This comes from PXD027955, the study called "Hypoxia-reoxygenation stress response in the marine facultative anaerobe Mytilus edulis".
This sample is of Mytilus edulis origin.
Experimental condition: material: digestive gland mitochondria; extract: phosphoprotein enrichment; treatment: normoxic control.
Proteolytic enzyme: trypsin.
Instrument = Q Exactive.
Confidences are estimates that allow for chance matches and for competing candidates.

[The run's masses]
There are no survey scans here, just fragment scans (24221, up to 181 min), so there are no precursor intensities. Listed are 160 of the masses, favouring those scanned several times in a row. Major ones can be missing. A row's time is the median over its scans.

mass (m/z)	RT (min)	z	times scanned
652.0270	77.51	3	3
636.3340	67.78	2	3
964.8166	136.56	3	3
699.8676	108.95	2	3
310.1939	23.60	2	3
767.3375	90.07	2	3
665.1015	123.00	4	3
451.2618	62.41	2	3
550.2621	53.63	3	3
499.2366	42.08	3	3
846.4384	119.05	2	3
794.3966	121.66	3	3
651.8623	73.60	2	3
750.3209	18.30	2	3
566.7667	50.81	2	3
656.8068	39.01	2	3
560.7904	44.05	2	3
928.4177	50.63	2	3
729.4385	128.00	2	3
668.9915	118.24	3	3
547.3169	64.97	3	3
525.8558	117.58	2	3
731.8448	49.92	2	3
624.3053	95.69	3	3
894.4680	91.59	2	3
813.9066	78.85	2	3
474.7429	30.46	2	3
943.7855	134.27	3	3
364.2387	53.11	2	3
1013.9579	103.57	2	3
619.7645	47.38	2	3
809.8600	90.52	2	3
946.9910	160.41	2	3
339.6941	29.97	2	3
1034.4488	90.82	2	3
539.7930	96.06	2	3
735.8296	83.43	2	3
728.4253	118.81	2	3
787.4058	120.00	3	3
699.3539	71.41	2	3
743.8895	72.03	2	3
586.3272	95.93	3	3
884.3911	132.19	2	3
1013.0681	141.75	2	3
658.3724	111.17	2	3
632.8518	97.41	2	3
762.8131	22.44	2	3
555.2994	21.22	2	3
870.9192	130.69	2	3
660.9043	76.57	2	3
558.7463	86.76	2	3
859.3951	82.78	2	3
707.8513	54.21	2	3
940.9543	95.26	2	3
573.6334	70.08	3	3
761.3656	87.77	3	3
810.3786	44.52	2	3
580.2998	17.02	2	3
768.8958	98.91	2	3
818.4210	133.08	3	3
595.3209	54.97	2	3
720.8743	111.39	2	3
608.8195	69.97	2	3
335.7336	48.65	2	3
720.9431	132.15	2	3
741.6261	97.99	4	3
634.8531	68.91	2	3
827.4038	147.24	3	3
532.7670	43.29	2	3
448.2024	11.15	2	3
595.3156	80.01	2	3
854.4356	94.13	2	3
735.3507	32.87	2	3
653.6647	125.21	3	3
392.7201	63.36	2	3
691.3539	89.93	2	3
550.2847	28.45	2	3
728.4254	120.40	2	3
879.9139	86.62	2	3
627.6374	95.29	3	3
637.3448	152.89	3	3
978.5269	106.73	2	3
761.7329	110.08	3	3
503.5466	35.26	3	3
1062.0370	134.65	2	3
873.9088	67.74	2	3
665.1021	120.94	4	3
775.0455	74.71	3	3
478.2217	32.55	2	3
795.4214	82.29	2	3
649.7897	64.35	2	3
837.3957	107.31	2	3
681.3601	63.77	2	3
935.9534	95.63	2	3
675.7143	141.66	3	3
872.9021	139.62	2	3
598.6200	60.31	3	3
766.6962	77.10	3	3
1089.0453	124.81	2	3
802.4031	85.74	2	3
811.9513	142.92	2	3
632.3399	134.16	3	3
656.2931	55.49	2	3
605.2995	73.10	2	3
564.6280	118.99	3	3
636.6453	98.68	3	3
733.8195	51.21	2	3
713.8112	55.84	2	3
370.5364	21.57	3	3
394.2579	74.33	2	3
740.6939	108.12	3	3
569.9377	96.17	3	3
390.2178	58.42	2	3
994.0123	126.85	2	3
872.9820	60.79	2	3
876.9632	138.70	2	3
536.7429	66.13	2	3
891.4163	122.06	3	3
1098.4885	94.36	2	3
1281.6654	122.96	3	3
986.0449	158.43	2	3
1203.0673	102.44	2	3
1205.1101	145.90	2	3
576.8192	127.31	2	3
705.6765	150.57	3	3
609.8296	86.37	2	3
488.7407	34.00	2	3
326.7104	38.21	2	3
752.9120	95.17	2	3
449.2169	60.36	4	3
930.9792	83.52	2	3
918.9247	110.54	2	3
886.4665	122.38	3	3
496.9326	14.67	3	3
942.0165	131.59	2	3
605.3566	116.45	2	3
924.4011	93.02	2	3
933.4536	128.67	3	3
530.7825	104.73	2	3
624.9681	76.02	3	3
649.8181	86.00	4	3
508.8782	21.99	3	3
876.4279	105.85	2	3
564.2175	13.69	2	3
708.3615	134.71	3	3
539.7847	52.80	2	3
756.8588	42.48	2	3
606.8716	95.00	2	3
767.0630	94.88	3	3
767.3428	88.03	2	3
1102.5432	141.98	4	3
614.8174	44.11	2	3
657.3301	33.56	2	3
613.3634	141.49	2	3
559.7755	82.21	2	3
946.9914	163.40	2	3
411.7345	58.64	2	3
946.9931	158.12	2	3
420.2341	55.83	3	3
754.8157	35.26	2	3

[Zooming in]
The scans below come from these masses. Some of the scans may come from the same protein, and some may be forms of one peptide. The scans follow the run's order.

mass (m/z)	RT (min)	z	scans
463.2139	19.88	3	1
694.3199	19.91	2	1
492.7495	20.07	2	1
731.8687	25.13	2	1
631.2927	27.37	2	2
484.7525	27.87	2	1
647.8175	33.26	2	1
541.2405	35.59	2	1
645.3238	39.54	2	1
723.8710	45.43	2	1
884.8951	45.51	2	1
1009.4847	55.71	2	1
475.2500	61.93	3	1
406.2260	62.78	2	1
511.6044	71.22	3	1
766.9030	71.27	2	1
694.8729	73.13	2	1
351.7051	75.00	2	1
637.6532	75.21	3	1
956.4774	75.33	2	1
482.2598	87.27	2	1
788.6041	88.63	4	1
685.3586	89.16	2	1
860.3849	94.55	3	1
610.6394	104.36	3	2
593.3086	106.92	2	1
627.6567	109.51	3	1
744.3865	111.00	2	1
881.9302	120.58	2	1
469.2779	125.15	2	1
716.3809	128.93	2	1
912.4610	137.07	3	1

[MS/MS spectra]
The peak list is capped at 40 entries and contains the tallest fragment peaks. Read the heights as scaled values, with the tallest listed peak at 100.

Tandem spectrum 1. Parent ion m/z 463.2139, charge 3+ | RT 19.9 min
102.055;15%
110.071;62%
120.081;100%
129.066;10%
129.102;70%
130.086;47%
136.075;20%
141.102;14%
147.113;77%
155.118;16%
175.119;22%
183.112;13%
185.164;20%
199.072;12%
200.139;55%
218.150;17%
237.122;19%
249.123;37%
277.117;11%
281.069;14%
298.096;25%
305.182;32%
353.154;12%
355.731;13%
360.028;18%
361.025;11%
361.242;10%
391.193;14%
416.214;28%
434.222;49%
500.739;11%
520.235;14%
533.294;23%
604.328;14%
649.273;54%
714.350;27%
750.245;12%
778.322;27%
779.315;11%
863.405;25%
Peak annotations: 147.113 y1, 129.102 y1-18, 110.071 imm H, 200.139 a2, 434.222 y4, 130.086 y1-17, 305.182 y3, 416.214 y4-18, 298.096 internal C(cam)H, 863.405 y9, 533.294 y5, 218.150 y2, 102.055 imm E, 604.328 y6, 500.739 y10^2
Best hit: NIC(cam)HGSDAVESAK
Match confidence: confident, 99%

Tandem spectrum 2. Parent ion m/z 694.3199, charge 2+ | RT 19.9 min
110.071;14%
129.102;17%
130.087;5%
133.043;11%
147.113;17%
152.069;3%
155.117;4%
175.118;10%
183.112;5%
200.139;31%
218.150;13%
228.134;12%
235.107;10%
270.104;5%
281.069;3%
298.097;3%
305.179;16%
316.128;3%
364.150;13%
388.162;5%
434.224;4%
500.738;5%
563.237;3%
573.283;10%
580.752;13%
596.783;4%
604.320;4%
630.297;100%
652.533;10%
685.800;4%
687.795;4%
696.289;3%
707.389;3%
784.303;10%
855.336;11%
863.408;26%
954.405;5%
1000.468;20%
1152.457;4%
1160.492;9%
The same neutral mass as scan 1, at another charge and at about the same time. Recurring here: scan 1's y1, y2, y3, y4, y6, y9 and y10^2.
Peak annotations: 200.139 a2, 863.408 y9, 1000.468 y10, 147.113 y1, 129.102 y1-18, 305.179 y3, 110.071 imm H, 580.752 y11^2, 218.150 y2, 228.134 b2, 855.336 b8, 133.043 imm C(cam), 784.303 b7, 1160.492 y11, 954.405 b9, 500.738 y10^2, 130.087 y1-17, 270.104 internal C(cam)H-28, 388.162 b3, 434.224 y4, 604.320 y6, 685.800 prec-17^2, 1152.457 b11-18, 298.097 internal C(cam)H
Best hit: NIC(cam)HGSDAVESAK
Match confidence: confident, 99%

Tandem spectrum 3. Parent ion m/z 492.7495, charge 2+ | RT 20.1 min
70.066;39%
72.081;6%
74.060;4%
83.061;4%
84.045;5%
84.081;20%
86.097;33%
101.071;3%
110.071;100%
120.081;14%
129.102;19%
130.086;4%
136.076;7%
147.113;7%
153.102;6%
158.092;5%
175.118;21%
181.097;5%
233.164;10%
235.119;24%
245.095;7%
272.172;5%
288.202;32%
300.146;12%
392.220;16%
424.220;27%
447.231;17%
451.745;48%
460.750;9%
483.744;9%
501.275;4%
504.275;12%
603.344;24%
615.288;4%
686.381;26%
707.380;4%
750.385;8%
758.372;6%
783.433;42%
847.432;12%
Peak annotations: 110.071 imm H, 783.433 y7-64, 70.066 imm P, 86.097 imm L/I, 288.202 y2, 424.220 y7^2, 686.381 y6-64, 235.119 b2, 603.344 y5, 175.118 y1, 392.220 y7-64^2, 847.432 y7, 504.275 y4, 460.750 prec-64^2, 483.744 prec-18^2, 750.385 y6, 245.095 internal PM(ox), 72.081 imm V, 158.092 y1-17, 84.045 imm E-18
Best hit: HPM(ox)VSELR
Match confidence: confident, 99%

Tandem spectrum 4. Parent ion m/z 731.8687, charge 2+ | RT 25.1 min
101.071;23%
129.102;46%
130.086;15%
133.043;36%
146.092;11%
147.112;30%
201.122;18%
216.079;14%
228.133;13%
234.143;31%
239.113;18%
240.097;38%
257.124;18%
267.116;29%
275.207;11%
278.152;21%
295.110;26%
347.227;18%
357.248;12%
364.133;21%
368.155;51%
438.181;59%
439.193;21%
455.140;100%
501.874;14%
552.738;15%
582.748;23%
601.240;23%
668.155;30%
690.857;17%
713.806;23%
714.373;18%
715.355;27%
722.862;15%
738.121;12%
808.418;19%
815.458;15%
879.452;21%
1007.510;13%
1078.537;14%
Peak annotations: 368.155 b3-17, 129.102 y1-18, 240.097 b2-17, 234.143 y2, 147.112 y1, 101.071 a1, 439.193 b4-17, 879.452 y8, 808.418 y7, 347.227 y3, 257.124 b2, 239.113 b2-18, 722.862 prec-18^2, 130.086 y1-17, 815.458 y8-64, 1078.537 y10, 1007.510 y9
Best hit: QQQAQASM(ox)QVLSK
Match confidence: confident, 99%

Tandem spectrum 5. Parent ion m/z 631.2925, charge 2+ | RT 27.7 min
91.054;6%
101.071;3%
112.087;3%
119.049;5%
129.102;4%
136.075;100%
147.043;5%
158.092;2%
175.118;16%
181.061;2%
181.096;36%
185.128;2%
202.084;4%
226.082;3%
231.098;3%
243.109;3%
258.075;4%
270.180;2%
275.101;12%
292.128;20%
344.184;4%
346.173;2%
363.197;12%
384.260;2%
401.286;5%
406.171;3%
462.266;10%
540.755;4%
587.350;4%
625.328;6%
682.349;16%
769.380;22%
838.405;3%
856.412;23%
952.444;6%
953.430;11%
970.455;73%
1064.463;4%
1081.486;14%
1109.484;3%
Peak annotations: 136.075 imm Y, 970.455 y9, 856.412 y8, 769.380 y7, 292.128 b2, 682.349 y6, 175.118 y1, 1081.486 y10-17, 275.101 b2-17, 363.197 y3, 953.430 y9-17, 462.266 y4, 952.444 y9-18, 625.328 y5, 540.755 y10-18^2, 838.405 y8-18, 406.171 b3, 243.109 internal QN, 101.071 imm Q, 112.087 imm R-17, 158.092 y1-17, 346.173 y3-17
Best hit: YQNSSGYVSTR
Match confidence: confident, 99%

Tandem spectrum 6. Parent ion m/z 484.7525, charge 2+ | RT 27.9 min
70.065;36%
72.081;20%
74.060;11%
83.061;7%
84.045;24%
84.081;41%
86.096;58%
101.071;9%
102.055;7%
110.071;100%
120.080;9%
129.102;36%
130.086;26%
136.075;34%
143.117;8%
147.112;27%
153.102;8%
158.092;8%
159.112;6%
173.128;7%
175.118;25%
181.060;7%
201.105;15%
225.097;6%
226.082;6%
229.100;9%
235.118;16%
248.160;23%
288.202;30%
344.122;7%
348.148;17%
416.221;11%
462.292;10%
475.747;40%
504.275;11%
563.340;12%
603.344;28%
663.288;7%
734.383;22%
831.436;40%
Compared with scan 3, the neutral mass is about 15.99 Da lighter. Recurring here: scan 3's b2, y1, y2, y4 and y5. Moved by the same mass, divided by the ion's charge: scan 3's y6 to 734.383, y7 to 831.436, y7^2 to 416.221.
Peak annotations: 110.071 imm H, 86.096 imm L/I, 475.747 prec-18^2, 831.436 y7, 70.065 imm P, 288.202 y2, 603.344 y5, 175.118 y1, 84.045 imm E-18, 734.383 y6, 72.081 imm V, 348.148 b3-18, 235.118 b2, 201.105 internal PM-28, 504.275 y4, 416.221 y7^2, 229.100 internal PM, 158.092 y1-17, 102.055 imm E, 663.288 b6-18
Best hit: HPMVSELR
Match confidence: confident, 99%

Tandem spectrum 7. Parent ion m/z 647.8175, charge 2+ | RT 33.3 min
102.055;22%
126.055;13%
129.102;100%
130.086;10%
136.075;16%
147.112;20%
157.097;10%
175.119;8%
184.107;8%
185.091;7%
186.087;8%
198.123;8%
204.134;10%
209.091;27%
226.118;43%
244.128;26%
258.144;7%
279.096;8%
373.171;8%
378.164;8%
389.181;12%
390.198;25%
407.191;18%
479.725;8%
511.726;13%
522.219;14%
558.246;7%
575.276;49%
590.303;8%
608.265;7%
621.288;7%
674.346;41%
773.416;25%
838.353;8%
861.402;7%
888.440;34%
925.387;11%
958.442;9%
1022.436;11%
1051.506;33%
Peak annotations: 129.102 y1-18, 575.276 y5, 226.118 b2-18, 674.346 y6, 888.440 y8, 1051.506 y9, 244.128 b2, 390.198 y3, 773.416 y7, 102.055 imm E, 147.112 y1, 407.191 b3, 136.075 imm Y, 522.219 b4, 389.181 b3-18, 130.086 y1-17, 157.097 internal VG, 590.303 y10^2, 378.164 internal YDV, 186.087 internal GQ, 373.171 y3-17, 279.096 internal YD, 621.288 b5, 558.246 y5-17, 258.144 y2-18
Best hit: DKYDVVGQNEK
Match confidence: confident, 99%

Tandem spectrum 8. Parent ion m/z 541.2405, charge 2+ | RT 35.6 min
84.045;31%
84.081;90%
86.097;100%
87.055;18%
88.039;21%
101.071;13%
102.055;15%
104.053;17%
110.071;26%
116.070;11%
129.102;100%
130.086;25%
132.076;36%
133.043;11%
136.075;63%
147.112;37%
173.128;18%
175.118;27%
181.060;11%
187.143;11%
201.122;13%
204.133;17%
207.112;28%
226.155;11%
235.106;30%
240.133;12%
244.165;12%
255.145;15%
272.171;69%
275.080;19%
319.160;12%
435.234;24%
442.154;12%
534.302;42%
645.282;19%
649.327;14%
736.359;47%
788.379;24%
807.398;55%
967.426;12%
Peak annotations: 272.171 y2, 136.075 imm Y, 807.398 y7, 736.359 y6, 534.302 y4, 175.118 y1, 435.234 y3, 88.039 imm D, 275.080 b2, 87.055 a1, 255.145 y2-17, 649.327 y5, 967.426 y8, 133.043 imm C(cam)
Best hit: NC(cam)ASDVYPR
Match confidence: confident, 99%

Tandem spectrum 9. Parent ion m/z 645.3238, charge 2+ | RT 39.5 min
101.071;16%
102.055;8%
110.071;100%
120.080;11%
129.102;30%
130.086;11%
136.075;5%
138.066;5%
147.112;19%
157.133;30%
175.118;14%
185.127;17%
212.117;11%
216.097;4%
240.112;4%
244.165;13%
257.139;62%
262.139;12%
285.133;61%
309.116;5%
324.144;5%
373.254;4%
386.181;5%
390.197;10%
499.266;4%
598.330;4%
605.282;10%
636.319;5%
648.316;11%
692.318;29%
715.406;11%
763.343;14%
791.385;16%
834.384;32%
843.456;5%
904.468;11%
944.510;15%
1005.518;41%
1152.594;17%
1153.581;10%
Peak annotations: 110.071 imm H, 257.139 a2, 285.133 b2, 1005.518 y10, 129.102 y1-18, 692.318 y7, 147.112 y1, 1152.594 y11, 791.385 y8, 101.071 imm Q, 262.139 y2, 904.468 y9, 130.086 y1-17, 120.080 imm F, 605.282 y6, 390.197 y4, 386.181 b3, 636.319 prec-18^2, 216.097 internal SQ, 499.266 b4, 598.330 b5
Best hit: HFTLVSSQGADK
Match confidence: probable, 90%

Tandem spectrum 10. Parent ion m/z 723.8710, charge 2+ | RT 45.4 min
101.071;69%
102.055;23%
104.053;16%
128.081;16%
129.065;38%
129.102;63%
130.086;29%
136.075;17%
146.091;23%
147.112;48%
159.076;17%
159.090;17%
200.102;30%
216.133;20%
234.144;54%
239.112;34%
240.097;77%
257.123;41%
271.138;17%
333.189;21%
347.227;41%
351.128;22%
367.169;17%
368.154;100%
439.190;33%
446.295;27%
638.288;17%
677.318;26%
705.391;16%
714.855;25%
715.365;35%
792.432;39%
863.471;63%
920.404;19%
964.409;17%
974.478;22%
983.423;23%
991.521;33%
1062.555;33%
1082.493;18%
Against scan 4, the neutral mass is about 16.00 Da lighter. The peaks in common include scan 4's b2, y1, y2 and y3. Moved by the same mass: that scan's y7 to 792.432, y9 to 991.521, y10 to 1062.555.
Peak annotations: 368.154 b3-17, 240.097 b2-17, 101.071 a1, 129.102 y1-18, 234.144 y2, 147.112 y1, 347.227 y3, 257.123 b2, 792.432 y7, 239.112 b2-18, 1062.555 y10, 991.521 y9, 439.190 b4-17, 200.102 internal QA, 130.086 y1-17, 446.295 y4, 983.423 b9-18, 216.133 y2-18, 1082.493 b10-18, 638.288 b6-17, 159.076 internal AS, 367.169 b3-18, 271.138 internal AQA, 104.053 imm M, 705.391 y6
Best hit: QQQAQASMQVLSK
Match confidence: confident, 99%

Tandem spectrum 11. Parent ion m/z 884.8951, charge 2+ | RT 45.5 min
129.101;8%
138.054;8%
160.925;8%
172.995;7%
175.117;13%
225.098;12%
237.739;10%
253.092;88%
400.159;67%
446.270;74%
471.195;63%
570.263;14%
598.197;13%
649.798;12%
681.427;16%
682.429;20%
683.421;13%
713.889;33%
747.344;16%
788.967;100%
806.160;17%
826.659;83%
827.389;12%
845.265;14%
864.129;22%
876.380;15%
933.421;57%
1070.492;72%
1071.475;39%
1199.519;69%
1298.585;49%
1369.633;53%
Peak annotations: 253.092 b2, 446.270 y4, 1199.519 y11, 400.159 b3, 471.195 b4, 933.421 y9, 1369.633 y13, 1298.585 y12, 876.380 prec-17^2, 570.263 b5, 175.117 y1, 225.098 a2, 649.798 y12^2
Best hit: DHFAVEHGEGEDGTIR
Match confidence: confident, 99%

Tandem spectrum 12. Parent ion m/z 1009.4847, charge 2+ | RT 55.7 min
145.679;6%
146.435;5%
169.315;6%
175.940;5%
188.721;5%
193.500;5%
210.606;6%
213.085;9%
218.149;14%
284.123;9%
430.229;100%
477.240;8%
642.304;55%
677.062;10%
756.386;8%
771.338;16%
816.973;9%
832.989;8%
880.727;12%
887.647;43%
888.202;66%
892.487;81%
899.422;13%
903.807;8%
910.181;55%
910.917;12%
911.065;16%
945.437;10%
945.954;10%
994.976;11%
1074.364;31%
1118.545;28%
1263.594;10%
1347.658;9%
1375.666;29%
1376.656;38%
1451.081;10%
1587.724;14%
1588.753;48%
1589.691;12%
Peak annotations: 430.229 y4, 642.304 y6, 1375.666 b11, 1118.545 y10, 771.338 b6, 218.149 y2, 1587.724 b13, 899.422 b7, 284.123 internal PDA, 1347.658 a11
Best hit: KPEDWDKPEHIPDPDAK as its M+1 isotope
Match confidence: possible, 50%

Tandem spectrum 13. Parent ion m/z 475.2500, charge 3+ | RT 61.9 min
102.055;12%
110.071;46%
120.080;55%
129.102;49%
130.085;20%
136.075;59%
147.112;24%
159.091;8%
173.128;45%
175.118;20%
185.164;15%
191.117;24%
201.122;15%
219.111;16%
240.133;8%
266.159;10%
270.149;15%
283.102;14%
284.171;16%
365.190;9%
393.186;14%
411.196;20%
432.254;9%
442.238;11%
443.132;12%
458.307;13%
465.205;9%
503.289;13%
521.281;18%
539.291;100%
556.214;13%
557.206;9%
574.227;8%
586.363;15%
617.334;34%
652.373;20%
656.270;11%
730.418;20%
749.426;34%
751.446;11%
Peak annotations: 539.291 y5, 129.102 y1-18, 110.071 imm H, 147.112 y1, 652.373 y6, 130.085 y1-17, 521.281 y5-18, 284.171 y2, 270.149 y5^2, 283.102 b3-18, 393.186 internal PGTH, 556.214 b5-18, 443.132 b4-18, 102.055 a1, 442.238 y4, 751.446 y7, 656.270 b6-17, 266.159 y2-18, 574.227 b5
Best hit: ENGC(cam)LVVLPGTHK
Match confidence: confident, 99%

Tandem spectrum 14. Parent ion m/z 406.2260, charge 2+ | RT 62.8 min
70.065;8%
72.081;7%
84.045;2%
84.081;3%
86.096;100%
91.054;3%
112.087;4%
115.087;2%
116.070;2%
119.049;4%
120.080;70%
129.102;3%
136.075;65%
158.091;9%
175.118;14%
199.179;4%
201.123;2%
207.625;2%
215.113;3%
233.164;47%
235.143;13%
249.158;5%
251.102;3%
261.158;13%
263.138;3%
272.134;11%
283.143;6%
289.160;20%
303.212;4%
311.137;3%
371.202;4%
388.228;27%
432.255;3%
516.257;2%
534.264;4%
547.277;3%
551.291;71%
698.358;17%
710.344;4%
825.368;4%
Peak annotations: 86.096 imm L/I, 551.291 y5, 120.080 imm F, 136.075 imm Y, 233.164 a2, 388.228 y4, 289.160 y3, 698.358 y6, 175.118 y1, 235.143 internal YV-28, 261.158 b2, 272.134 y3-17, 158.091 y1-17, 72.081 imm V, 283.143 internal FY-28, 534.264 y5-17, 371.202 y4-17, 112.087 imm R-17, 215.113 y2-17, 311.137 internal FY, 263.138 internal YV
Best hit: LFYVGGR
Match confidence: confident, 99%

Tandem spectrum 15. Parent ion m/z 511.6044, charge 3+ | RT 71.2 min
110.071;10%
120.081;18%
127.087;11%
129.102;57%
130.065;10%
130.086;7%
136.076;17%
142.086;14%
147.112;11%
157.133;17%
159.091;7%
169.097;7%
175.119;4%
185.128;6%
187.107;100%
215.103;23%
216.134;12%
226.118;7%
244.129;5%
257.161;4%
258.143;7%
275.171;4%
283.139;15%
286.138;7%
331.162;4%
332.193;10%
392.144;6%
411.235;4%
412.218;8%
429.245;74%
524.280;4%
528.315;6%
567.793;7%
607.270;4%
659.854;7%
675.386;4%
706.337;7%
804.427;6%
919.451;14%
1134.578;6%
Peak annotations: 187.107 a2, 429.245 y4, 129.102 y1-18, 215.103 b2, 120.081 imm F, 157.133 internal AI-28, 283.139 internal PGQ, 919.451 y8, 216.134 internal SK, 147.112 y1, 332.193 y3, 412.218 y4-17, 659.854 y12^2, 130.086 y1-17, 286.138 b3, 567.793 y10^2, 258.143 a3, 1134.578 y10, 185.128 internal AI, 804.427 y7, 528.315 y5, 392.144 internal DEF, 244.129 internal KD, 275.171 y2, 524.280 y9^2, 331.162 internal SKD, 411.235 y4-18, 257.161 y2-18, 675.386 y6
Best hit: DVAISKDEFVPGQK
Match confidence: confident, 99%

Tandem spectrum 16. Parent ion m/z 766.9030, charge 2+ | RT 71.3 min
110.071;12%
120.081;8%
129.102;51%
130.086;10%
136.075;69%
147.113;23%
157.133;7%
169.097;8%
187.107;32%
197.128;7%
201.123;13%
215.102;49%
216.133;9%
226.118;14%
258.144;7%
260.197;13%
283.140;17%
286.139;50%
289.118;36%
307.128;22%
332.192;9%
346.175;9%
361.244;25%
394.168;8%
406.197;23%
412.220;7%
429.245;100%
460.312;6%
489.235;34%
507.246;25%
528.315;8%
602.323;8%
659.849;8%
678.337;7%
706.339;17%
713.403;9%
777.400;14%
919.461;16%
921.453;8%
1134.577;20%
The same neutral mass as scan 15, at another charge and at about the same time. The peaks in common include scan 15's b2, b3, y1, y3, y4, y5, y10 and y12^2.
Peak annotations: 429.245 y4, 129.102 y1-18, 286.139 b3, 215.102 b2, 187.107 a2, 147.113 y1, 1134.577 y10, 283.140 internal PGQ, 201.123 internal IS, 130.086 y1-17, 216.133 internal SK, 332.192 y3, 120.081 imm F, 659.849 y12^2, 528.315 y5, 258.144 a3, 197.128 internal VP, 412.220 y4-17
Best hit: DVAISKDEFVPGQK
Match confidence: confident, 99%

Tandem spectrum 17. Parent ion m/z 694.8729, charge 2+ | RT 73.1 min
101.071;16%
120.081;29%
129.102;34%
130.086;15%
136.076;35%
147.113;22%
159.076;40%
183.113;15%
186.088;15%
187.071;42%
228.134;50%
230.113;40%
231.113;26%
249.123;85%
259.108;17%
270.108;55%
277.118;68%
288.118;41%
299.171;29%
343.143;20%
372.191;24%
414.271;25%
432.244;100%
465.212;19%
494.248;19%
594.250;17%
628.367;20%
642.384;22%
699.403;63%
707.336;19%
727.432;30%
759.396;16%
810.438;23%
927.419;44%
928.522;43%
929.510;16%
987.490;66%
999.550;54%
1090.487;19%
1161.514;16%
Peak annotations: 432.244 y4, 249.123 a2, 277.118 b2, 699.403 y7, 999.550 y10, 230.113 internal TQ, 129.102 y1-18, 120.081 imm F, 372.191 b3-18, 810.438 y8-17, 147.113 y1, 642.384 y6, 259.108 b2-18, 101.071 imm Q, 130.086 y1-17, 186.088 internal QG
Best hit: EFIATQGPLPSTK
Match confidence: confident, 99%
Likely also present: INAYGYLEC(cam)SAK/2 at m/z 694.83, with 228.134 b2, 299.171 b3, 465.212 y4, 594.250 y5, 707.336 y6, 927.419 y8, 1090.487 y9

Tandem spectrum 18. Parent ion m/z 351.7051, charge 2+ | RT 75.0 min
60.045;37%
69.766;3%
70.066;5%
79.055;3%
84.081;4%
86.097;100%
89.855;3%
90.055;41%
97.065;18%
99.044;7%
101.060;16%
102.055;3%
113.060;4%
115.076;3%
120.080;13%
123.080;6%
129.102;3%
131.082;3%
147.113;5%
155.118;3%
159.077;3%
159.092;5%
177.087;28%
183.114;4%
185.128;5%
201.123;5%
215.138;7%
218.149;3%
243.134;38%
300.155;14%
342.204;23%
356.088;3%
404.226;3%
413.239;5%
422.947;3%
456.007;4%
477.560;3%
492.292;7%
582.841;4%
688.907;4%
Peak annotations: 86.097 imm L/I, 90.055 y1, 243.134 b2, 60.045 imm S, 177.087 y2, 342.204 b3, 300.155 internal EVA, 215.138 a2, 185.128 internal AL, 413.239 b4, 201.123 internal LS, 183.114 internal LS-18, 159.077 y2-18, 102.055 imm E
Best hit: IEVALSA
Match confidence: probable, 95%

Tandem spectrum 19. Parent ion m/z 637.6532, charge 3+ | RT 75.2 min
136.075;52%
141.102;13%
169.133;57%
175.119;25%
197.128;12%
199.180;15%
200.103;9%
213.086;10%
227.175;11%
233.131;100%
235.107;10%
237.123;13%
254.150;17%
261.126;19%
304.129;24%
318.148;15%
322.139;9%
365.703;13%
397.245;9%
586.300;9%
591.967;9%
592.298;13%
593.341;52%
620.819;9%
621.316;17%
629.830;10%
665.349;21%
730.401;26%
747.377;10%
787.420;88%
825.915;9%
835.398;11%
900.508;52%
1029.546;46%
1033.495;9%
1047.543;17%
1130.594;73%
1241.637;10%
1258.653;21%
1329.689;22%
Peak annotations: 233.131 a2, 787.420 y7, 1130.594 y10, 136.075 imm Y, 900.508 y8, 593.341 y5, 1029.546 y9, 730.401 y6, 175.119 y1, 304.129 internal GTY-18, 1329.689 y12, 1258.653 y11, 665.349 y12^2, 261.126 b2, 254.150 b3-64, 621.316 y11-17^2, 318.148 b3, 365.703 y6^2, 197.128 b2-64, 629.830 y11^2, 235.107 internal YA, 1241.637 y11-17, 322.139 internal GTY, 825.915 y15^2, 200.103 internal AQ, 620.819 y11-18^2
Best hit: M(ox)IGTYAQTELGHGTFIR
Match confidence: confident, 99%

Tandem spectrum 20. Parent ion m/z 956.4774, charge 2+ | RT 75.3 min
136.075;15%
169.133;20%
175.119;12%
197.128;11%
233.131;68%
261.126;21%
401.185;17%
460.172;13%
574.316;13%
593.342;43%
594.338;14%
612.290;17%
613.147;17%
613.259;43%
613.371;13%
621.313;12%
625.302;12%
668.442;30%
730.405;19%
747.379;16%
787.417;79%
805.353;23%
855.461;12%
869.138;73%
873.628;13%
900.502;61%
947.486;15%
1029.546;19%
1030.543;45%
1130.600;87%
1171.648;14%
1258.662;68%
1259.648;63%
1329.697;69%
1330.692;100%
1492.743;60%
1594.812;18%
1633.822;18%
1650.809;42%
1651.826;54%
Peak annotations: 1330.692 y12 iso1, 1130.600 y10, 787.417 y7, 1329.697 y12, 1258.662 y11, 233.131 a2, 900.502 y8, 1492.743 y13, 1651.826 y15 iso1, 1030.543 y9 iso1, 593.342 y5, 1650.809 y15, 261.126 b2, 730.405 y6, 1029.546 y9, 1633.822 y15-17, 401.185 b4-18, 136.075 imm Y, 621.313 y11-17^2, 175.119 y1, 197.128 b2-64
Best hit: M(ox)IGTYAQTELGHGTFIR as its M+1 isotope
Match confidence: confident, 99%

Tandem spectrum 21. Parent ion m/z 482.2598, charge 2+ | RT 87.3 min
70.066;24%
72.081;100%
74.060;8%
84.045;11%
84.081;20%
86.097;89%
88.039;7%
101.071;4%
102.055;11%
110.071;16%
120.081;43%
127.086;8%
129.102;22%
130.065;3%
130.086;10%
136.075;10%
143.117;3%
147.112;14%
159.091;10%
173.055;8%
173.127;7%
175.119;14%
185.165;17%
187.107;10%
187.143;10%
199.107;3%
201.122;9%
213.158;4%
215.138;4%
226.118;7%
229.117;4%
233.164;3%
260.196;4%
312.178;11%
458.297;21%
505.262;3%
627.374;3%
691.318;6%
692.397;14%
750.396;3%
Peak annotations: 72.081 imm V, 86.097 imm L/I, 120.081 imm F, 70.066 imm P, 129.102 y1-18, 458.297 y4, 84.081 imm K-17, 147.112 y1, 692.397 y6, 187.143 internal TL-28, 130.086 y1-17, 187.107 internal VS, 74.060 imm T, 173.055 b2, 88.039 a1, 215.138 internal TL, 260.196 y2, 199.107 internal PT
Best hit: DGVSFPTLK
Match confidence: confident, 99%

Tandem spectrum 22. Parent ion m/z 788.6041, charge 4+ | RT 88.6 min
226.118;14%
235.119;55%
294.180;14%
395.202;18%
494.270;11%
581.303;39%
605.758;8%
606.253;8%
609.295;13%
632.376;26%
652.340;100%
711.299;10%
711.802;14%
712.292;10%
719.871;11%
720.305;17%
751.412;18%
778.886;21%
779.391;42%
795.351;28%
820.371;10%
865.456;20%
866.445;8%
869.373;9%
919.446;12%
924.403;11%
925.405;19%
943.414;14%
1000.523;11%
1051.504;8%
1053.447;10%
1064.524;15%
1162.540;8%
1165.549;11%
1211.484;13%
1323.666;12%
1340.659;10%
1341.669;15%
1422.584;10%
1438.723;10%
Peak annotations: 652.340 y6, 581.303 y5, 865.456 y8, 395.202 y3, 751.412 y7, 720.305 b12^2, 711.802 b12-17^2, 1211.484 b10-17, 919.446 y9-17, 494.270 y4, 1422.584 b12-17, 820.371 b7-18, 711.299 b12-18^2, 869.373 b15-17^2, 1051.504 y10, 606.253 b10-17^2, 605.758 b10-18^2, 1162.540 y11-18
Best hit: QGEEKHEFENPNPFATDEDANVASVGYR as its M+1 isotope
Match confidence: likely, 75%
Close rivals: QGEEKHEFENPN(deam)PFATDEDANVASVGYR - unlikely, 10%
Deamidation and a 13C precursor both add about 1 Da.

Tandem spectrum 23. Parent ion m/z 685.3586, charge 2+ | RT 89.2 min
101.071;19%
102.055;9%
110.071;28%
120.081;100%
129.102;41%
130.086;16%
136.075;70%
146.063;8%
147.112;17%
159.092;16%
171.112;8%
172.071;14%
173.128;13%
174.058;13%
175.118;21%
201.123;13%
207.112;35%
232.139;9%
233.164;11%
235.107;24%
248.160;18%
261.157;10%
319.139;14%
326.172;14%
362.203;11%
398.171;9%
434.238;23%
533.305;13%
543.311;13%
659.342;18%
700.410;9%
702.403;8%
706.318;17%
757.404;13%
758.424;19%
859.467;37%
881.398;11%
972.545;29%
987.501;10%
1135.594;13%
Peak annotations: 120.081 imm F, 136.075 imm Y, 859.467 y7, 207.112 a2, 972.545 y8, 235.107 b2, 175.118 y1, 101.071 imm Q, 758.424 y6, 659.342 y5, 201.123 internal TV, 173.128 internal TV-28, 1135.594 y9, 102.055 imm E, 398.171 b3
Best hit: SFYLTVQEINR
Match confidence: confident, 99%

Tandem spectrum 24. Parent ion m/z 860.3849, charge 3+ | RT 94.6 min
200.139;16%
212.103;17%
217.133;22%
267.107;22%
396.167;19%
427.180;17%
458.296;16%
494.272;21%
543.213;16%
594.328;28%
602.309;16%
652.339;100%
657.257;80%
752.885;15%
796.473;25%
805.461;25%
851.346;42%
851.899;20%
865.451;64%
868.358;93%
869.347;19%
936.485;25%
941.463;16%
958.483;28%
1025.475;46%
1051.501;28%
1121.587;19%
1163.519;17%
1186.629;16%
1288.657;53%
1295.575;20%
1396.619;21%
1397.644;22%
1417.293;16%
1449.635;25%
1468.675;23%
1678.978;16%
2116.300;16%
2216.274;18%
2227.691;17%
Peak annotations: 652.339 y6, 868.358 b7, 657.257 b5, 865.451 y8, 851.346 b7-17, 1051.501 y10, 936.485 y9, 1449.635 y14-18, 267.107 b2, 1396.619 y13, 494.272 y4, 1295.575 y12, 396.167 b3-18, 212.103 internal NP, 1163.519 y11-17, 543.213 b4
Best hit: HEFENPNPFATDEDANVASVGYR
Match confidence: confident, 99%

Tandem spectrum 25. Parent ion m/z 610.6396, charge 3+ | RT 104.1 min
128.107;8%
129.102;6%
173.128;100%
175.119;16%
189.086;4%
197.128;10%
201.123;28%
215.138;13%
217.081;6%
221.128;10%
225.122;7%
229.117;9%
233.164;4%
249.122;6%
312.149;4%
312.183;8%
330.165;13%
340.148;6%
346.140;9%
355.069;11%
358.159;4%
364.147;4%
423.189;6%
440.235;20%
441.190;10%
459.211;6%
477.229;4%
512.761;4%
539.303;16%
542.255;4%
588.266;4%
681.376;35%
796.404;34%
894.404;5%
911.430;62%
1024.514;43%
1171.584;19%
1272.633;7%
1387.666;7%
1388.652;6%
Peak annotations: 173.128 a2, 911.430 y8, 1024.514 y9, 681.376 y6, 796.404 y7, 201.123 b2, 440.235 y3, 1171.584 y10, 539.303 y4, 175.119 y1, 330.165 b3, 221.128 internal TF-28, 229.117 internal VE, 346.140 internal DTF-18, 1387.666 y12, 1272.633 y11, 217.081 internal DT, 340.148 internal ELD-18, 249.122 internal TF, 459.211 internal ELDT, 894.404 y8-17, 477.229 internal LDTF, 364.147 internal DTF, 358.159 internal ELD, 512.761 y9^2, 189.086 internal DT-28
Best hit: TVELDTFLDDAAVQHR
Match confidence: confident, 99%

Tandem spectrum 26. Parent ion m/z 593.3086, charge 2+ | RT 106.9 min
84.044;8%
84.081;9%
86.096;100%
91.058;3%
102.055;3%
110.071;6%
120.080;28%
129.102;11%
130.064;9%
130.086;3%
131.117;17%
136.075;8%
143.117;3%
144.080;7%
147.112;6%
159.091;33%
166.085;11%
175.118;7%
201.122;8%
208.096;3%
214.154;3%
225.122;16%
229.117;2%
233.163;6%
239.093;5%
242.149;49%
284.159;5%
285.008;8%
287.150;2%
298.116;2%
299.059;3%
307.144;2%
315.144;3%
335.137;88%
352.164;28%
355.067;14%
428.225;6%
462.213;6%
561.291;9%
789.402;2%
Peak annotations: -
Best hit: unknown

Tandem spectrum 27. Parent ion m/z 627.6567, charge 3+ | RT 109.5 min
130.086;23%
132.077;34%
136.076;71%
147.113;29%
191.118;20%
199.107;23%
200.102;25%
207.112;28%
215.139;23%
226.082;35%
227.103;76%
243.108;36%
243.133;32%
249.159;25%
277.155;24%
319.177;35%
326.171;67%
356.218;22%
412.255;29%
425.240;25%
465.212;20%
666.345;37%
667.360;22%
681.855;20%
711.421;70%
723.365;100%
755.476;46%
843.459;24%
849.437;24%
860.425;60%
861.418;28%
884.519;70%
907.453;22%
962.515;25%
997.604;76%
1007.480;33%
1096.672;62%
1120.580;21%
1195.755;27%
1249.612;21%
Peak annotations: 723.365 y7, 136.076 imm Y, 860.425 y8, 666.345 y6, 243.108 b2, 226.082 b2-17, 147.113 y1, 277.155 y2-17, 130.086 y1-17, 356.218 internal LLE, 1249.612 y11, 1120.580 y10, 681.855 y12^2
Best hit: NQYLLELFHGPTSSFK
Match confidence: confident, 99%
Likely also present: AGAFIPEVVLEKPELIR/3 at m/z 627.70, with 200.102 b3, 755.476 y6, 884.519 y7, 997.604 y8, 1096.672 y9

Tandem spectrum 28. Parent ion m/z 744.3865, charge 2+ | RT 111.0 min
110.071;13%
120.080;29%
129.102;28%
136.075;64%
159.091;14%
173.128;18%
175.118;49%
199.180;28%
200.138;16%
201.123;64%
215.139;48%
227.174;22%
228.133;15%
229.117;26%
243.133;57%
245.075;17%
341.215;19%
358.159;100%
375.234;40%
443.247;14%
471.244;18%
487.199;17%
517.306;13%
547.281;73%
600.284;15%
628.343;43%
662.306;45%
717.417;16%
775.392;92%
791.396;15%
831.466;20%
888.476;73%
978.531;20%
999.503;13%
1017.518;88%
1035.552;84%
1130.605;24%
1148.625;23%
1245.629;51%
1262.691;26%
Peak annotations: 358.159 b3, 775.392 y7, 1017.518 y9, 547.281 y5, 888.476 y8, 201.123 internal SL, 243.133 b2, 1245.629 y11, 175.118 y1, 215.139 a2, 662.306 y6, 375.234 y3, 199.180 internal IL-28, 229.117 internal DI, 1130.605 y10, 227.174 internal IL, 471.244 b4, 173.128 internal SL-28, 487.199 internal EDIE, 245.075 internal ED, 600.284 b5, 443.247 a4, 999.503 y9-18
Best hit: LEDIEILDGDSLR
Match confidence: confident, 99%

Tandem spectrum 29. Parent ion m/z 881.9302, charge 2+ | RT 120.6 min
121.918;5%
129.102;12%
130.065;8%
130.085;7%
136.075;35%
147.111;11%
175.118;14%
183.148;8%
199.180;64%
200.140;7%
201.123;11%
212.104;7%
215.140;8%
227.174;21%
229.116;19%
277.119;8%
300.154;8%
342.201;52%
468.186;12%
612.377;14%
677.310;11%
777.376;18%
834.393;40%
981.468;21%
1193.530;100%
Peak annotations: 1193.530 y10, 199.180 a2, 342.201 b3, 834.393 y7, 227.174 b2, 981.468 y8, 229.116 internal ID, 777.376 y6, 129.102 y1-18, 147.111 y1, 201.123 internal ID-28, 130.085 y1-17
Best hit: IIDLDPDFGPEFEQK
Match confidence: confident, 99%

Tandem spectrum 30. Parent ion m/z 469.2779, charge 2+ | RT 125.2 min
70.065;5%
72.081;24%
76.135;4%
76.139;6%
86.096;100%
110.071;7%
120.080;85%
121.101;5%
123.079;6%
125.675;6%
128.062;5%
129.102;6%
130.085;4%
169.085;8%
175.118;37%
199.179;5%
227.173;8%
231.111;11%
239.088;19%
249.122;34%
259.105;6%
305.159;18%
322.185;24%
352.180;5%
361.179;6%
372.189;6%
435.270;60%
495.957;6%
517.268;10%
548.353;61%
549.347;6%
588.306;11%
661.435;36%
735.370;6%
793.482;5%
Peak annotations: 86.096 imm L/I, 120.080 imm F, 548.353 y4, 435.270 y3, 175.118 y1, 661.435 y5, 249.122 a2, 322.185 y2, 305.159 y2-17, 227.173 internal LL, 372.189 b3-18, 259.105 b2-18, 199.179 internal LL-28
Best hit: EFLLIFR
Match confidence: probable, 95%

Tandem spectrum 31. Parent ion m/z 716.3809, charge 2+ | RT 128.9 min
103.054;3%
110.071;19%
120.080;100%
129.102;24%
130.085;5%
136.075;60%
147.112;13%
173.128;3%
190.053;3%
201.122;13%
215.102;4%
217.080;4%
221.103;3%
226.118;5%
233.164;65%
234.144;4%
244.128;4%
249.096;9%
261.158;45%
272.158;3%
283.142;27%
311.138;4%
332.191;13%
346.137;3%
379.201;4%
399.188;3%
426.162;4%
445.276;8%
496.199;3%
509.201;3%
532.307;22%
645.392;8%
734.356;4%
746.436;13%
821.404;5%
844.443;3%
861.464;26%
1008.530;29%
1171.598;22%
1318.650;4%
Peak annotations: 120.080 imm F, 233.164 a2, 136.075 imm Y, 261.158 b2, 1008.530 y9, 283.142 internal FY-28, 861.464 y8, 129.102 y1-18, 1171.598 b10, 532.307 y5, 147.112 y1, 746.436 y7, 332.191 y3, 201.122 internal LS, 645.392 y6, 445.276 y4, 130.085 y1-17, 311.138 internal FY, 1318.650 y11, 244.128 y2-17, 217.080 internal DT, 426.162 internal YFD, 173.128 internal LS-28, 272.158 internal SLA, 844.443 y8-17
Best hit: LFYFDTLSLANK
Match confidence: confident, 99%

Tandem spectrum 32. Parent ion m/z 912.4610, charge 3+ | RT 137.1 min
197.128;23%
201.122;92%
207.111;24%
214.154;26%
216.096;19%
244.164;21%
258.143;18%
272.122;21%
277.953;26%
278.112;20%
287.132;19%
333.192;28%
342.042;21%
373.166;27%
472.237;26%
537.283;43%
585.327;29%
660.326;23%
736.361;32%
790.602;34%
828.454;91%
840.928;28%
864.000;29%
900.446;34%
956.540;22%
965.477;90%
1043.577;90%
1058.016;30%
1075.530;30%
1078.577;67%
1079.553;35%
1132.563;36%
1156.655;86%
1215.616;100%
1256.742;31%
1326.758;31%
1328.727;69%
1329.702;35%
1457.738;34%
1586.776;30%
Peak annotations: -
Best hit: no reliable match

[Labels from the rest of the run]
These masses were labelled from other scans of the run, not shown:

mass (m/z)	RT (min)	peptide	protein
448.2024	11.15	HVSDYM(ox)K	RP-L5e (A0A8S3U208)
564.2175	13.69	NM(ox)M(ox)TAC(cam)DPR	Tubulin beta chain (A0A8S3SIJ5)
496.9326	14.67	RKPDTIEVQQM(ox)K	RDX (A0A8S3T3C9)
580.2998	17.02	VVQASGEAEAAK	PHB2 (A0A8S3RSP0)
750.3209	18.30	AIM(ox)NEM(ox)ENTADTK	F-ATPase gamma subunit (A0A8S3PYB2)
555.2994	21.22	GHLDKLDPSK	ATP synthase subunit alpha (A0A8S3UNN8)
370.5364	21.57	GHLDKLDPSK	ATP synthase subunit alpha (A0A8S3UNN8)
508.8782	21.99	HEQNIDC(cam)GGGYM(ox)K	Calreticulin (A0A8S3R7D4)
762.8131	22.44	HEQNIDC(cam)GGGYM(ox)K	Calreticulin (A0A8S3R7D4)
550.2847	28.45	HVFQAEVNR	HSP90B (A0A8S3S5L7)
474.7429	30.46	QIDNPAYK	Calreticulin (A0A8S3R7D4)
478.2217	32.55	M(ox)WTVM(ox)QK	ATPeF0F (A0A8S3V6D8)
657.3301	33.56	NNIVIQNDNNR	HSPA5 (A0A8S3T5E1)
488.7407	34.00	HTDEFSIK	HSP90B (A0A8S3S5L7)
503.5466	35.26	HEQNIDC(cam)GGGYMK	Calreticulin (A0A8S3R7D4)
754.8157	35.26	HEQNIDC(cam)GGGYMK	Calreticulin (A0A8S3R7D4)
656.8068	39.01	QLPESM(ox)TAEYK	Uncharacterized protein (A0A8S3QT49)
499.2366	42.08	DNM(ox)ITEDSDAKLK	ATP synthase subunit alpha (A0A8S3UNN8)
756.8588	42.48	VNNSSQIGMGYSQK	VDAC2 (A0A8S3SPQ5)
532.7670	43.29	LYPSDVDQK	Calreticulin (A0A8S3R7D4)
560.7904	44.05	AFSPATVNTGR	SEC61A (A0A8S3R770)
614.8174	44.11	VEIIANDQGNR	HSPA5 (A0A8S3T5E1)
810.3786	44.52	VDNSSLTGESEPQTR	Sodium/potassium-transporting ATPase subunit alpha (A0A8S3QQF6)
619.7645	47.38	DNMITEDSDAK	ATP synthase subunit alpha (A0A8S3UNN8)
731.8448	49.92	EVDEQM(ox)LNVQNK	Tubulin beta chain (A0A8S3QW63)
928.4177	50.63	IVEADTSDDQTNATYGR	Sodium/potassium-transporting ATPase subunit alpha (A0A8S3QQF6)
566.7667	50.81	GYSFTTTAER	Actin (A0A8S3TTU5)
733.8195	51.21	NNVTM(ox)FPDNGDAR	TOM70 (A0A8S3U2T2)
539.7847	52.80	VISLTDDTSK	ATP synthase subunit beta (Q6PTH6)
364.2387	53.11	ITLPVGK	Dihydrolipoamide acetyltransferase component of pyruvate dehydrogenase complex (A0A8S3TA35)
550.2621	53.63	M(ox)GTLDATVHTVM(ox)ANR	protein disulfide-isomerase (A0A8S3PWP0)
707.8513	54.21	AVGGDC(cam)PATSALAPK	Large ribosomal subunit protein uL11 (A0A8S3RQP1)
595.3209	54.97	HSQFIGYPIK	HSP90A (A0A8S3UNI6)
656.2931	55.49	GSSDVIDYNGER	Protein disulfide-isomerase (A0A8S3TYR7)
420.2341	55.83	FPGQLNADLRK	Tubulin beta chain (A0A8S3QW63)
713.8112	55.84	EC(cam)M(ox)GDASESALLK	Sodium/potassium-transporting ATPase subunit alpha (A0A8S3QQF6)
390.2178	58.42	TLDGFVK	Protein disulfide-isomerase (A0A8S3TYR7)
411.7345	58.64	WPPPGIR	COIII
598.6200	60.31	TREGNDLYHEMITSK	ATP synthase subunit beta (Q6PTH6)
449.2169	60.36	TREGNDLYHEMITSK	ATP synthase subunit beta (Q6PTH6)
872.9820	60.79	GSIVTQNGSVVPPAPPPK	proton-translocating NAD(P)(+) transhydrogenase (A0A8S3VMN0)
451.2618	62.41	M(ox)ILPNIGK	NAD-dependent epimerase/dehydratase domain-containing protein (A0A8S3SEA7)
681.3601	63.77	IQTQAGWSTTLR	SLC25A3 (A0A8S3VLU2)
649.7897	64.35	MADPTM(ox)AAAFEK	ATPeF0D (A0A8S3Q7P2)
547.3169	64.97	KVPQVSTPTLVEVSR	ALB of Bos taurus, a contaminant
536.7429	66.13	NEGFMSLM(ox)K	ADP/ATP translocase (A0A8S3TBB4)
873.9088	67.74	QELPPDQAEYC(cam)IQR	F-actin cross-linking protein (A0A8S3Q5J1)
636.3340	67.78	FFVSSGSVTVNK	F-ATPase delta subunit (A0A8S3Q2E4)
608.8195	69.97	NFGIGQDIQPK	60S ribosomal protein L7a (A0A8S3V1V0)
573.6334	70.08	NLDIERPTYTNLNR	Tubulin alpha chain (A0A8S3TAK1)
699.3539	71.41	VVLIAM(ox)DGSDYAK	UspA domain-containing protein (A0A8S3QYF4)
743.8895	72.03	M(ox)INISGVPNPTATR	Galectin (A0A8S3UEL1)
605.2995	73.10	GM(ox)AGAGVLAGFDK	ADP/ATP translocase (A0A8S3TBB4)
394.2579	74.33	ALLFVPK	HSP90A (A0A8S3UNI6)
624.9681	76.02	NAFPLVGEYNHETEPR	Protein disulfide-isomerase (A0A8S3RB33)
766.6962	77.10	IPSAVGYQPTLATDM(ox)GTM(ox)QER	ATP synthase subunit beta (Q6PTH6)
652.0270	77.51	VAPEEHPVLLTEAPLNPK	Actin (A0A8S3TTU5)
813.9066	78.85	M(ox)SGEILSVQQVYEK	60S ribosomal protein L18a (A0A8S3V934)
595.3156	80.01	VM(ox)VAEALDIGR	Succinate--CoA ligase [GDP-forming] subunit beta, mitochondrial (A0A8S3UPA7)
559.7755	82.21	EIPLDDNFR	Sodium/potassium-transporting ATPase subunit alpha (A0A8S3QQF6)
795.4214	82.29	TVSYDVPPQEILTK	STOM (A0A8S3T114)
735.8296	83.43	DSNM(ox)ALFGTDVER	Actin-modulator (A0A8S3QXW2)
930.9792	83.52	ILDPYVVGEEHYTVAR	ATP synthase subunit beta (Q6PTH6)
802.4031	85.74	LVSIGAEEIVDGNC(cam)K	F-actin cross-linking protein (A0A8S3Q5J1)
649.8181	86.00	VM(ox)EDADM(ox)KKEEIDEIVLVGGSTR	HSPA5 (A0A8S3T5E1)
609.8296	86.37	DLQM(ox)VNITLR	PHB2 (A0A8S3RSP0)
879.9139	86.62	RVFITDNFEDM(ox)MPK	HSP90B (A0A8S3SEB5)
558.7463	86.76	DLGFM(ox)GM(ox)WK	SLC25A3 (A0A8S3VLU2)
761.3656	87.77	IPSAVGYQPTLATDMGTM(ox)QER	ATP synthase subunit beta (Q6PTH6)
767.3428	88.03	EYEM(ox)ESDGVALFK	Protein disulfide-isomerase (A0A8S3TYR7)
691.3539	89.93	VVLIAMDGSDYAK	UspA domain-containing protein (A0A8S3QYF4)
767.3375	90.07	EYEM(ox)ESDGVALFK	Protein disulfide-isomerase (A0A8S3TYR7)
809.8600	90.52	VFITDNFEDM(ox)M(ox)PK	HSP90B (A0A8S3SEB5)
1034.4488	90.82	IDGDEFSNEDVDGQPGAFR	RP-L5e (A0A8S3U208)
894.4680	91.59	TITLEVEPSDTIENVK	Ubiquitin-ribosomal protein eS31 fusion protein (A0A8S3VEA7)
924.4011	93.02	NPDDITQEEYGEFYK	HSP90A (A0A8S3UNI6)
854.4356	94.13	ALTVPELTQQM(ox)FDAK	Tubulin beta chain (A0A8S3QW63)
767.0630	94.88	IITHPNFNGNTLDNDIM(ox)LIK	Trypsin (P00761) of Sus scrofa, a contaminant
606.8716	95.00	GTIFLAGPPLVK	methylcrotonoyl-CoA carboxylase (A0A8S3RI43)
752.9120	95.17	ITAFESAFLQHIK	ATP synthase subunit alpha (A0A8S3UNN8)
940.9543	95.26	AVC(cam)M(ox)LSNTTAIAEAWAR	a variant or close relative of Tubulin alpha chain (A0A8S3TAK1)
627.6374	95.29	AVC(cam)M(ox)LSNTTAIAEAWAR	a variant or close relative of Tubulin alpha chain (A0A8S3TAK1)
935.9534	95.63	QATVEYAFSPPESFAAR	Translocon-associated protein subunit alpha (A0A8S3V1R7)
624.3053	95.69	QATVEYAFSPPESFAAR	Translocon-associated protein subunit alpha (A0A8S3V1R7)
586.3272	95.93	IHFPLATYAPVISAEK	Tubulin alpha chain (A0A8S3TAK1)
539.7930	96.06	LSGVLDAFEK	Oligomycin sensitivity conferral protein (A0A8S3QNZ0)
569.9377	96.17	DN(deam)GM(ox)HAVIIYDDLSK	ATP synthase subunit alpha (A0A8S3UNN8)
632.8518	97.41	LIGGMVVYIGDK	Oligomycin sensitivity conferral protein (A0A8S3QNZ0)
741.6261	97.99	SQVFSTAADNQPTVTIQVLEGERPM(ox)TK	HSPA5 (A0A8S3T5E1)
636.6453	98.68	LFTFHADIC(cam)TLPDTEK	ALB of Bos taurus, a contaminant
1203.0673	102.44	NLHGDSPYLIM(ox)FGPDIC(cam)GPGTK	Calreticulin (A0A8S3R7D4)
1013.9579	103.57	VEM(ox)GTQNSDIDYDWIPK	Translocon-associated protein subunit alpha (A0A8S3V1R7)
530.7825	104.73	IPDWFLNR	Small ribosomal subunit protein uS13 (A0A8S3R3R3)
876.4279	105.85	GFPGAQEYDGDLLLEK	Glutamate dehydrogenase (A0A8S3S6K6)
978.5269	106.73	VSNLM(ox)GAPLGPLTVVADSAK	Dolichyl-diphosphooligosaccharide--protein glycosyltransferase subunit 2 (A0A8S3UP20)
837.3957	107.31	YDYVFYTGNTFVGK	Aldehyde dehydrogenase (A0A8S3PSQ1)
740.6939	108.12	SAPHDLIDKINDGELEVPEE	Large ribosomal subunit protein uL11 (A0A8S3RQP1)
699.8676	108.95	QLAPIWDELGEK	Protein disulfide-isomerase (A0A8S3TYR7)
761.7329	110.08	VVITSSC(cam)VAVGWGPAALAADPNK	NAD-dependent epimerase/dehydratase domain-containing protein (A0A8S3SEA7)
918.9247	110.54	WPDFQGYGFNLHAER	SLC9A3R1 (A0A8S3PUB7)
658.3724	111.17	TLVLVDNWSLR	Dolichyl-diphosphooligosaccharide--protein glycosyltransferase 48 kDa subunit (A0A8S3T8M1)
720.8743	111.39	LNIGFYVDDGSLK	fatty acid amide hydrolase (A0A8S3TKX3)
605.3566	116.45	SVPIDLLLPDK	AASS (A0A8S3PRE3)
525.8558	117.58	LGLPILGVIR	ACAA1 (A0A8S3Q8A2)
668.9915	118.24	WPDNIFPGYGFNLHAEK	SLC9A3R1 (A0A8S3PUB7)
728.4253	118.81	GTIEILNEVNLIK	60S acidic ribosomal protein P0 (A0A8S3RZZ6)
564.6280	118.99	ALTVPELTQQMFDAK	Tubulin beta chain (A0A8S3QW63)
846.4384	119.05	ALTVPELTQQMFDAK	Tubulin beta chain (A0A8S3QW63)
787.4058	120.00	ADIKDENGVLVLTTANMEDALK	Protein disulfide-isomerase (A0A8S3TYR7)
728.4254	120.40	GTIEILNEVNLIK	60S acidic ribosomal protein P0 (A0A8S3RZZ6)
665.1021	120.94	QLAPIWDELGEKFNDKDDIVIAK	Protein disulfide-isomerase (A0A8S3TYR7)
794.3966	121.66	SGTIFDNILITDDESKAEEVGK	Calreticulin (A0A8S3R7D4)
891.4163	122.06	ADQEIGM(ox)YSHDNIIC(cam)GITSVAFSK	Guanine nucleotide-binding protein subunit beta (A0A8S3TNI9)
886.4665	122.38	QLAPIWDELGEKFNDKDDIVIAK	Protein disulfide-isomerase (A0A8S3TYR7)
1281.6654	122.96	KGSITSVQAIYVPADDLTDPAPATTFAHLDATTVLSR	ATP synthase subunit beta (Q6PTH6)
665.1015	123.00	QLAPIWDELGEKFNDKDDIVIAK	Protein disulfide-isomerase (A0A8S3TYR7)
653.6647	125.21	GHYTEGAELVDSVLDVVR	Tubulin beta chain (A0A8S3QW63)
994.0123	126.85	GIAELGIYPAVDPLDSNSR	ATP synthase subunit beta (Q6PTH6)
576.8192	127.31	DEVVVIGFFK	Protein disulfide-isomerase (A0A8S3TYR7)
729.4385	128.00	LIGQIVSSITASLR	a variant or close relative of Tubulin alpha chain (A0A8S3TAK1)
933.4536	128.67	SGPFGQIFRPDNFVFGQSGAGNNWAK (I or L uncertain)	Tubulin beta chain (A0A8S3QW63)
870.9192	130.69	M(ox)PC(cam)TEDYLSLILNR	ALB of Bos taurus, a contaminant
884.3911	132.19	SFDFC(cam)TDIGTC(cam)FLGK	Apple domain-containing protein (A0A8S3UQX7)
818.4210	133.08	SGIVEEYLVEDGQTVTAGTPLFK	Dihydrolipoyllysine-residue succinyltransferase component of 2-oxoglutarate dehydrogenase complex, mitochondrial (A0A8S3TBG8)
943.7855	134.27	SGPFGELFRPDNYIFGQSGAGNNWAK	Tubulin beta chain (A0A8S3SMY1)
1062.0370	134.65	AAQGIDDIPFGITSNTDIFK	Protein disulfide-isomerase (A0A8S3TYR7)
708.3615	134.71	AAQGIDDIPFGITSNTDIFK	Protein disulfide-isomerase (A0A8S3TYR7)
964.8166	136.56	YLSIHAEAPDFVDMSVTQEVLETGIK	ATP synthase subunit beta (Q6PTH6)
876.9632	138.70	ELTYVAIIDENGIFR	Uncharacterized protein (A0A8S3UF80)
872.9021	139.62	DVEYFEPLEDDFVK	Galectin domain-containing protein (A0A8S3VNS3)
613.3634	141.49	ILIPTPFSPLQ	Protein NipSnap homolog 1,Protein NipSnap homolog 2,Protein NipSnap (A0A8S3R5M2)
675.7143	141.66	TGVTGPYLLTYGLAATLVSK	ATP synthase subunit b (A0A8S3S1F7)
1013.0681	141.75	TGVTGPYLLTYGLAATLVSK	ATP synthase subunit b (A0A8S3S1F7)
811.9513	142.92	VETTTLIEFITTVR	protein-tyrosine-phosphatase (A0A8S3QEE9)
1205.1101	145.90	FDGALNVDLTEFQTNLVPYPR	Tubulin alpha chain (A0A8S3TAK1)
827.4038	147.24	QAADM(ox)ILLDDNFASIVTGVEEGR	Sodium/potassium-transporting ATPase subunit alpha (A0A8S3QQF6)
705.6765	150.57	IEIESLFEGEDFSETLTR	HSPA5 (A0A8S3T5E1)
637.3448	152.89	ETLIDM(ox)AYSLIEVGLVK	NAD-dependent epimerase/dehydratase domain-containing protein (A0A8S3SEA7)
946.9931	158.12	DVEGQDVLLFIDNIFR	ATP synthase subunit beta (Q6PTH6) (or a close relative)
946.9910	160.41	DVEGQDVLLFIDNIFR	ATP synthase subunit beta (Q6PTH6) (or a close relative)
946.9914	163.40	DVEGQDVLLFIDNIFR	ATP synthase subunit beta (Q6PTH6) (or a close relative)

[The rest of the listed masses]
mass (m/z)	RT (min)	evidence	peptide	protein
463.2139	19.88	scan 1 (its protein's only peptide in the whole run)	NIC(cam)HGSDAVESAK	Nucleoside diphosphate kinase (A0A8S3ULS9) (rests on one peptide)
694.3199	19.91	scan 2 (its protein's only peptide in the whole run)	NIC(cam)HGSDAVESAK	Nucleoside diphosphate kinase (A0A8S3ULS9) (rests on one peptide)
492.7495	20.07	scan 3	HPM(ox)VSELR	FERM domain-containing protein 5,FERM domain-containing protein 3 (A0A8S3VIJ2)
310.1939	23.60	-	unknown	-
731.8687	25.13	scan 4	QQQAQASM(ox)QVLSK	Eukaryotic translation initiation factor 3 subunit D (A0A8S3QU21)
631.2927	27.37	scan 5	YQNSSGYVSTR	Threonine synthase-like 1 (A0A8S3QFT9)
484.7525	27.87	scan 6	HPMVSELR	FERM domain-containing protein 5,FERM domain-containing protein 3 (A0A8S3VIJ2)
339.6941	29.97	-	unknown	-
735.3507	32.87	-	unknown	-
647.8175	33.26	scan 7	DKYDVVGQNEK	SLC7A8 (A0A8S3PUT1)
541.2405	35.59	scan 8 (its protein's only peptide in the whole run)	NC(cam)ASDVYPR	CUB domain-containing protein (A0A8S3V729) (rests on one peptide)
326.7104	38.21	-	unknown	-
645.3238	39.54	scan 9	HFTLVSSQGADK	Protein HTATIP2 (A0A8S3UWW6)
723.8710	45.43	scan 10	QQQAQASMQVLSK	Eukaryotic translation initiation factor 3 subunit D (A0A8S3QU21)
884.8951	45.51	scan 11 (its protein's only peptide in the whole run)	DHFAVEHGEGEDGTIR	B box-type domain-containing protein (A0A8S3UWK2) (rests on one peptide)
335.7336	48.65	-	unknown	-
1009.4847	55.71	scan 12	KPEDWDKPEHIPDPDAK as its M+1 isotope (only a guess)	Calreticulin (A0A8S3R7D4), if the peptide is right
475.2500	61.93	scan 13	ENGC(cam)LVVLPGTHK	phytanoyl-CoA dioxygenase (A0A8S3UQ27)
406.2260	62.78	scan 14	LFYVGGR	SLC7A8 (A0A8S3PUT1)
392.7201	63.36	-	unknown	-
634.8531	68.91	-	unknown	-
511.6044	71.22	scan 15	DVAISKDEFVPGQK	phytanoyl-CoA dioxygenase (A0A8S3UQ27)
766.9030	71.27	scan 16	DVAISKDEFVPGQK	phytanoyl-CoA dioxygenase (A0A8S3UQ27)
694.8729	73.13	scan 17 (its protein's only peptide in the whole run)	EFIATQGPLPSTK	PTPRB (A0A8S3RUU7) (rests on one peptide)
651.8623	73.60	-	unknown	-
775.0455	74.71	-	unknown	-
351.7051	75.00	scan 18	IEVALSA	Actin-modulator (A0A8S3QXW2)
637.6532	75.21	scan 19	M(ox)IGTYAQTELGHGTFIR	Acyl-coenzyme A oxidase (A0A8S3V3H2)
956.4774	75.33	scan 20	M(ox)IGTYAQTELGHGTFIR as its M+1 isotope	Acyl-coenzyme A oxidase (A0A8S3V3H2)
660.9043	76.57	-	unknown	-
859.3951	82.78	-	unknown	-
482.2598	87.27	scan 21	DGVSFPTLK	Palmitoyltransferase (A0A8S3UGN7)
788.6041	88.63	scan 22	QGEEKHEFENPNPFATDEDANVASVGYR as its M+1 isotope (uncertain)	Eukaryotic translation initiation factor 3 subunit D (A0A8S3QU21), if the peptide is right
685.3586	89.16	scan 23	SFYLTVQEINR	Palmitoyltransferase (A0A8S3UGN7)
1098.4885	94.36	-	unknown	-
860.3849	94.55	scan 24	HEFENPNPFATDEDANVASVGYR	Eukaryotic translation initiation factor 3 subunit D (A0A8S3QU21)
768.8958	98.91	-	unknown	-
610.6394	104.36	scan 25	TVELDTFLDDAAVQHR	Actin-modulator (A0A8S3QXW2)
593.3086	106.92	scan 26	unknown	-
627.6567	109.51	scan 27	NQYLLELFHGPTSSFK	Threonine synthase-like 1 (A0A8S3QFT9)
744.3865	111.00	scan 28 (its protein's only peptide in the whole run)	LEDIEILDGDSLR	Arpin (A0A8S3U5H9) (rests on one peptide)
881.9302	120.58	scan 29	IIDLDPDFGPEFEQK	Protein HTATIP2 (A0A8S3UWW6)
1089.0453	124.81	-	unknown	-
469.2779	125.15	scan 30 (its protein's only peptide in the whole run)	EFLLIFR	EF-hand domain-containing protein D2 homolog,EF-hand domain-containing protein D1,EF-hand domain-containing protein D2 (A0A8S3Q3X7) (rests on one peptide)
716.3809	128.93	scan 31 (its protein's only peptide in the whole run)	LFYFDTLSLANK	MCUR1 (A0A8S3VM80) (rests on one peptide)
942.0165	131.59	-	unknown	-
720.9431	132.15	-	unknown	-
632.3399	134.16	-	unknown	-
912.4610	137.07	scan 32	unknown	-
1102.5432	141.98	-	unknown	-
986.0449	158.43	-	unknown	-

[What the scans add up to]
- Scans 4, 10 and 24: 2 peptides of Eukaryotic translation initiation factor 3 subunit D (MEDL_13177, A0A8S3QU21). These scans cover residues 114-126 and 338-360 of its 564 residues. Scan 22 may belong here too.
- Scans 5 and 27: 2 peptides of Threonine synthase-like 1 (MEDL_10088, A0A8S3QFT9). These scans cover residues 227-237 and 334-349 of its 373 residues.
- Scans 7 and 14: 2 peptides of SLC7A8 (MEDL_2940, A0A8S3PUT1). These scans cover residues 5-15 and 335-341 of its 506 residues.
- Scans 9 and 29: 2 peptides of Protein HTATIP2 (MEDL_58837, A0A8S3UWW6). These scans cover residues 98-112 and 170-181 of its 298 residues.
- Scans 13, 15 and 16: 2 peptides of phytanoyl-CoA dioxygenase (MEDL_56476, A0A8S3UQ27). These scans cover residues 3-16 and 102-114 of its 236 residues.
- Scans 18 and 25: 2 peptides of Actin-modulator (MEDL_13851, A0A8S3QXW2). These scans cover residues 114-129 and 398-404 of its 404 residues.
- Scans 21 and 23: 2 peptides of Palmitoyltransferase (MEDL_53760, A0A8S3UGN7). These scans cover residues 79-89 and 284-292 of its 402 residues.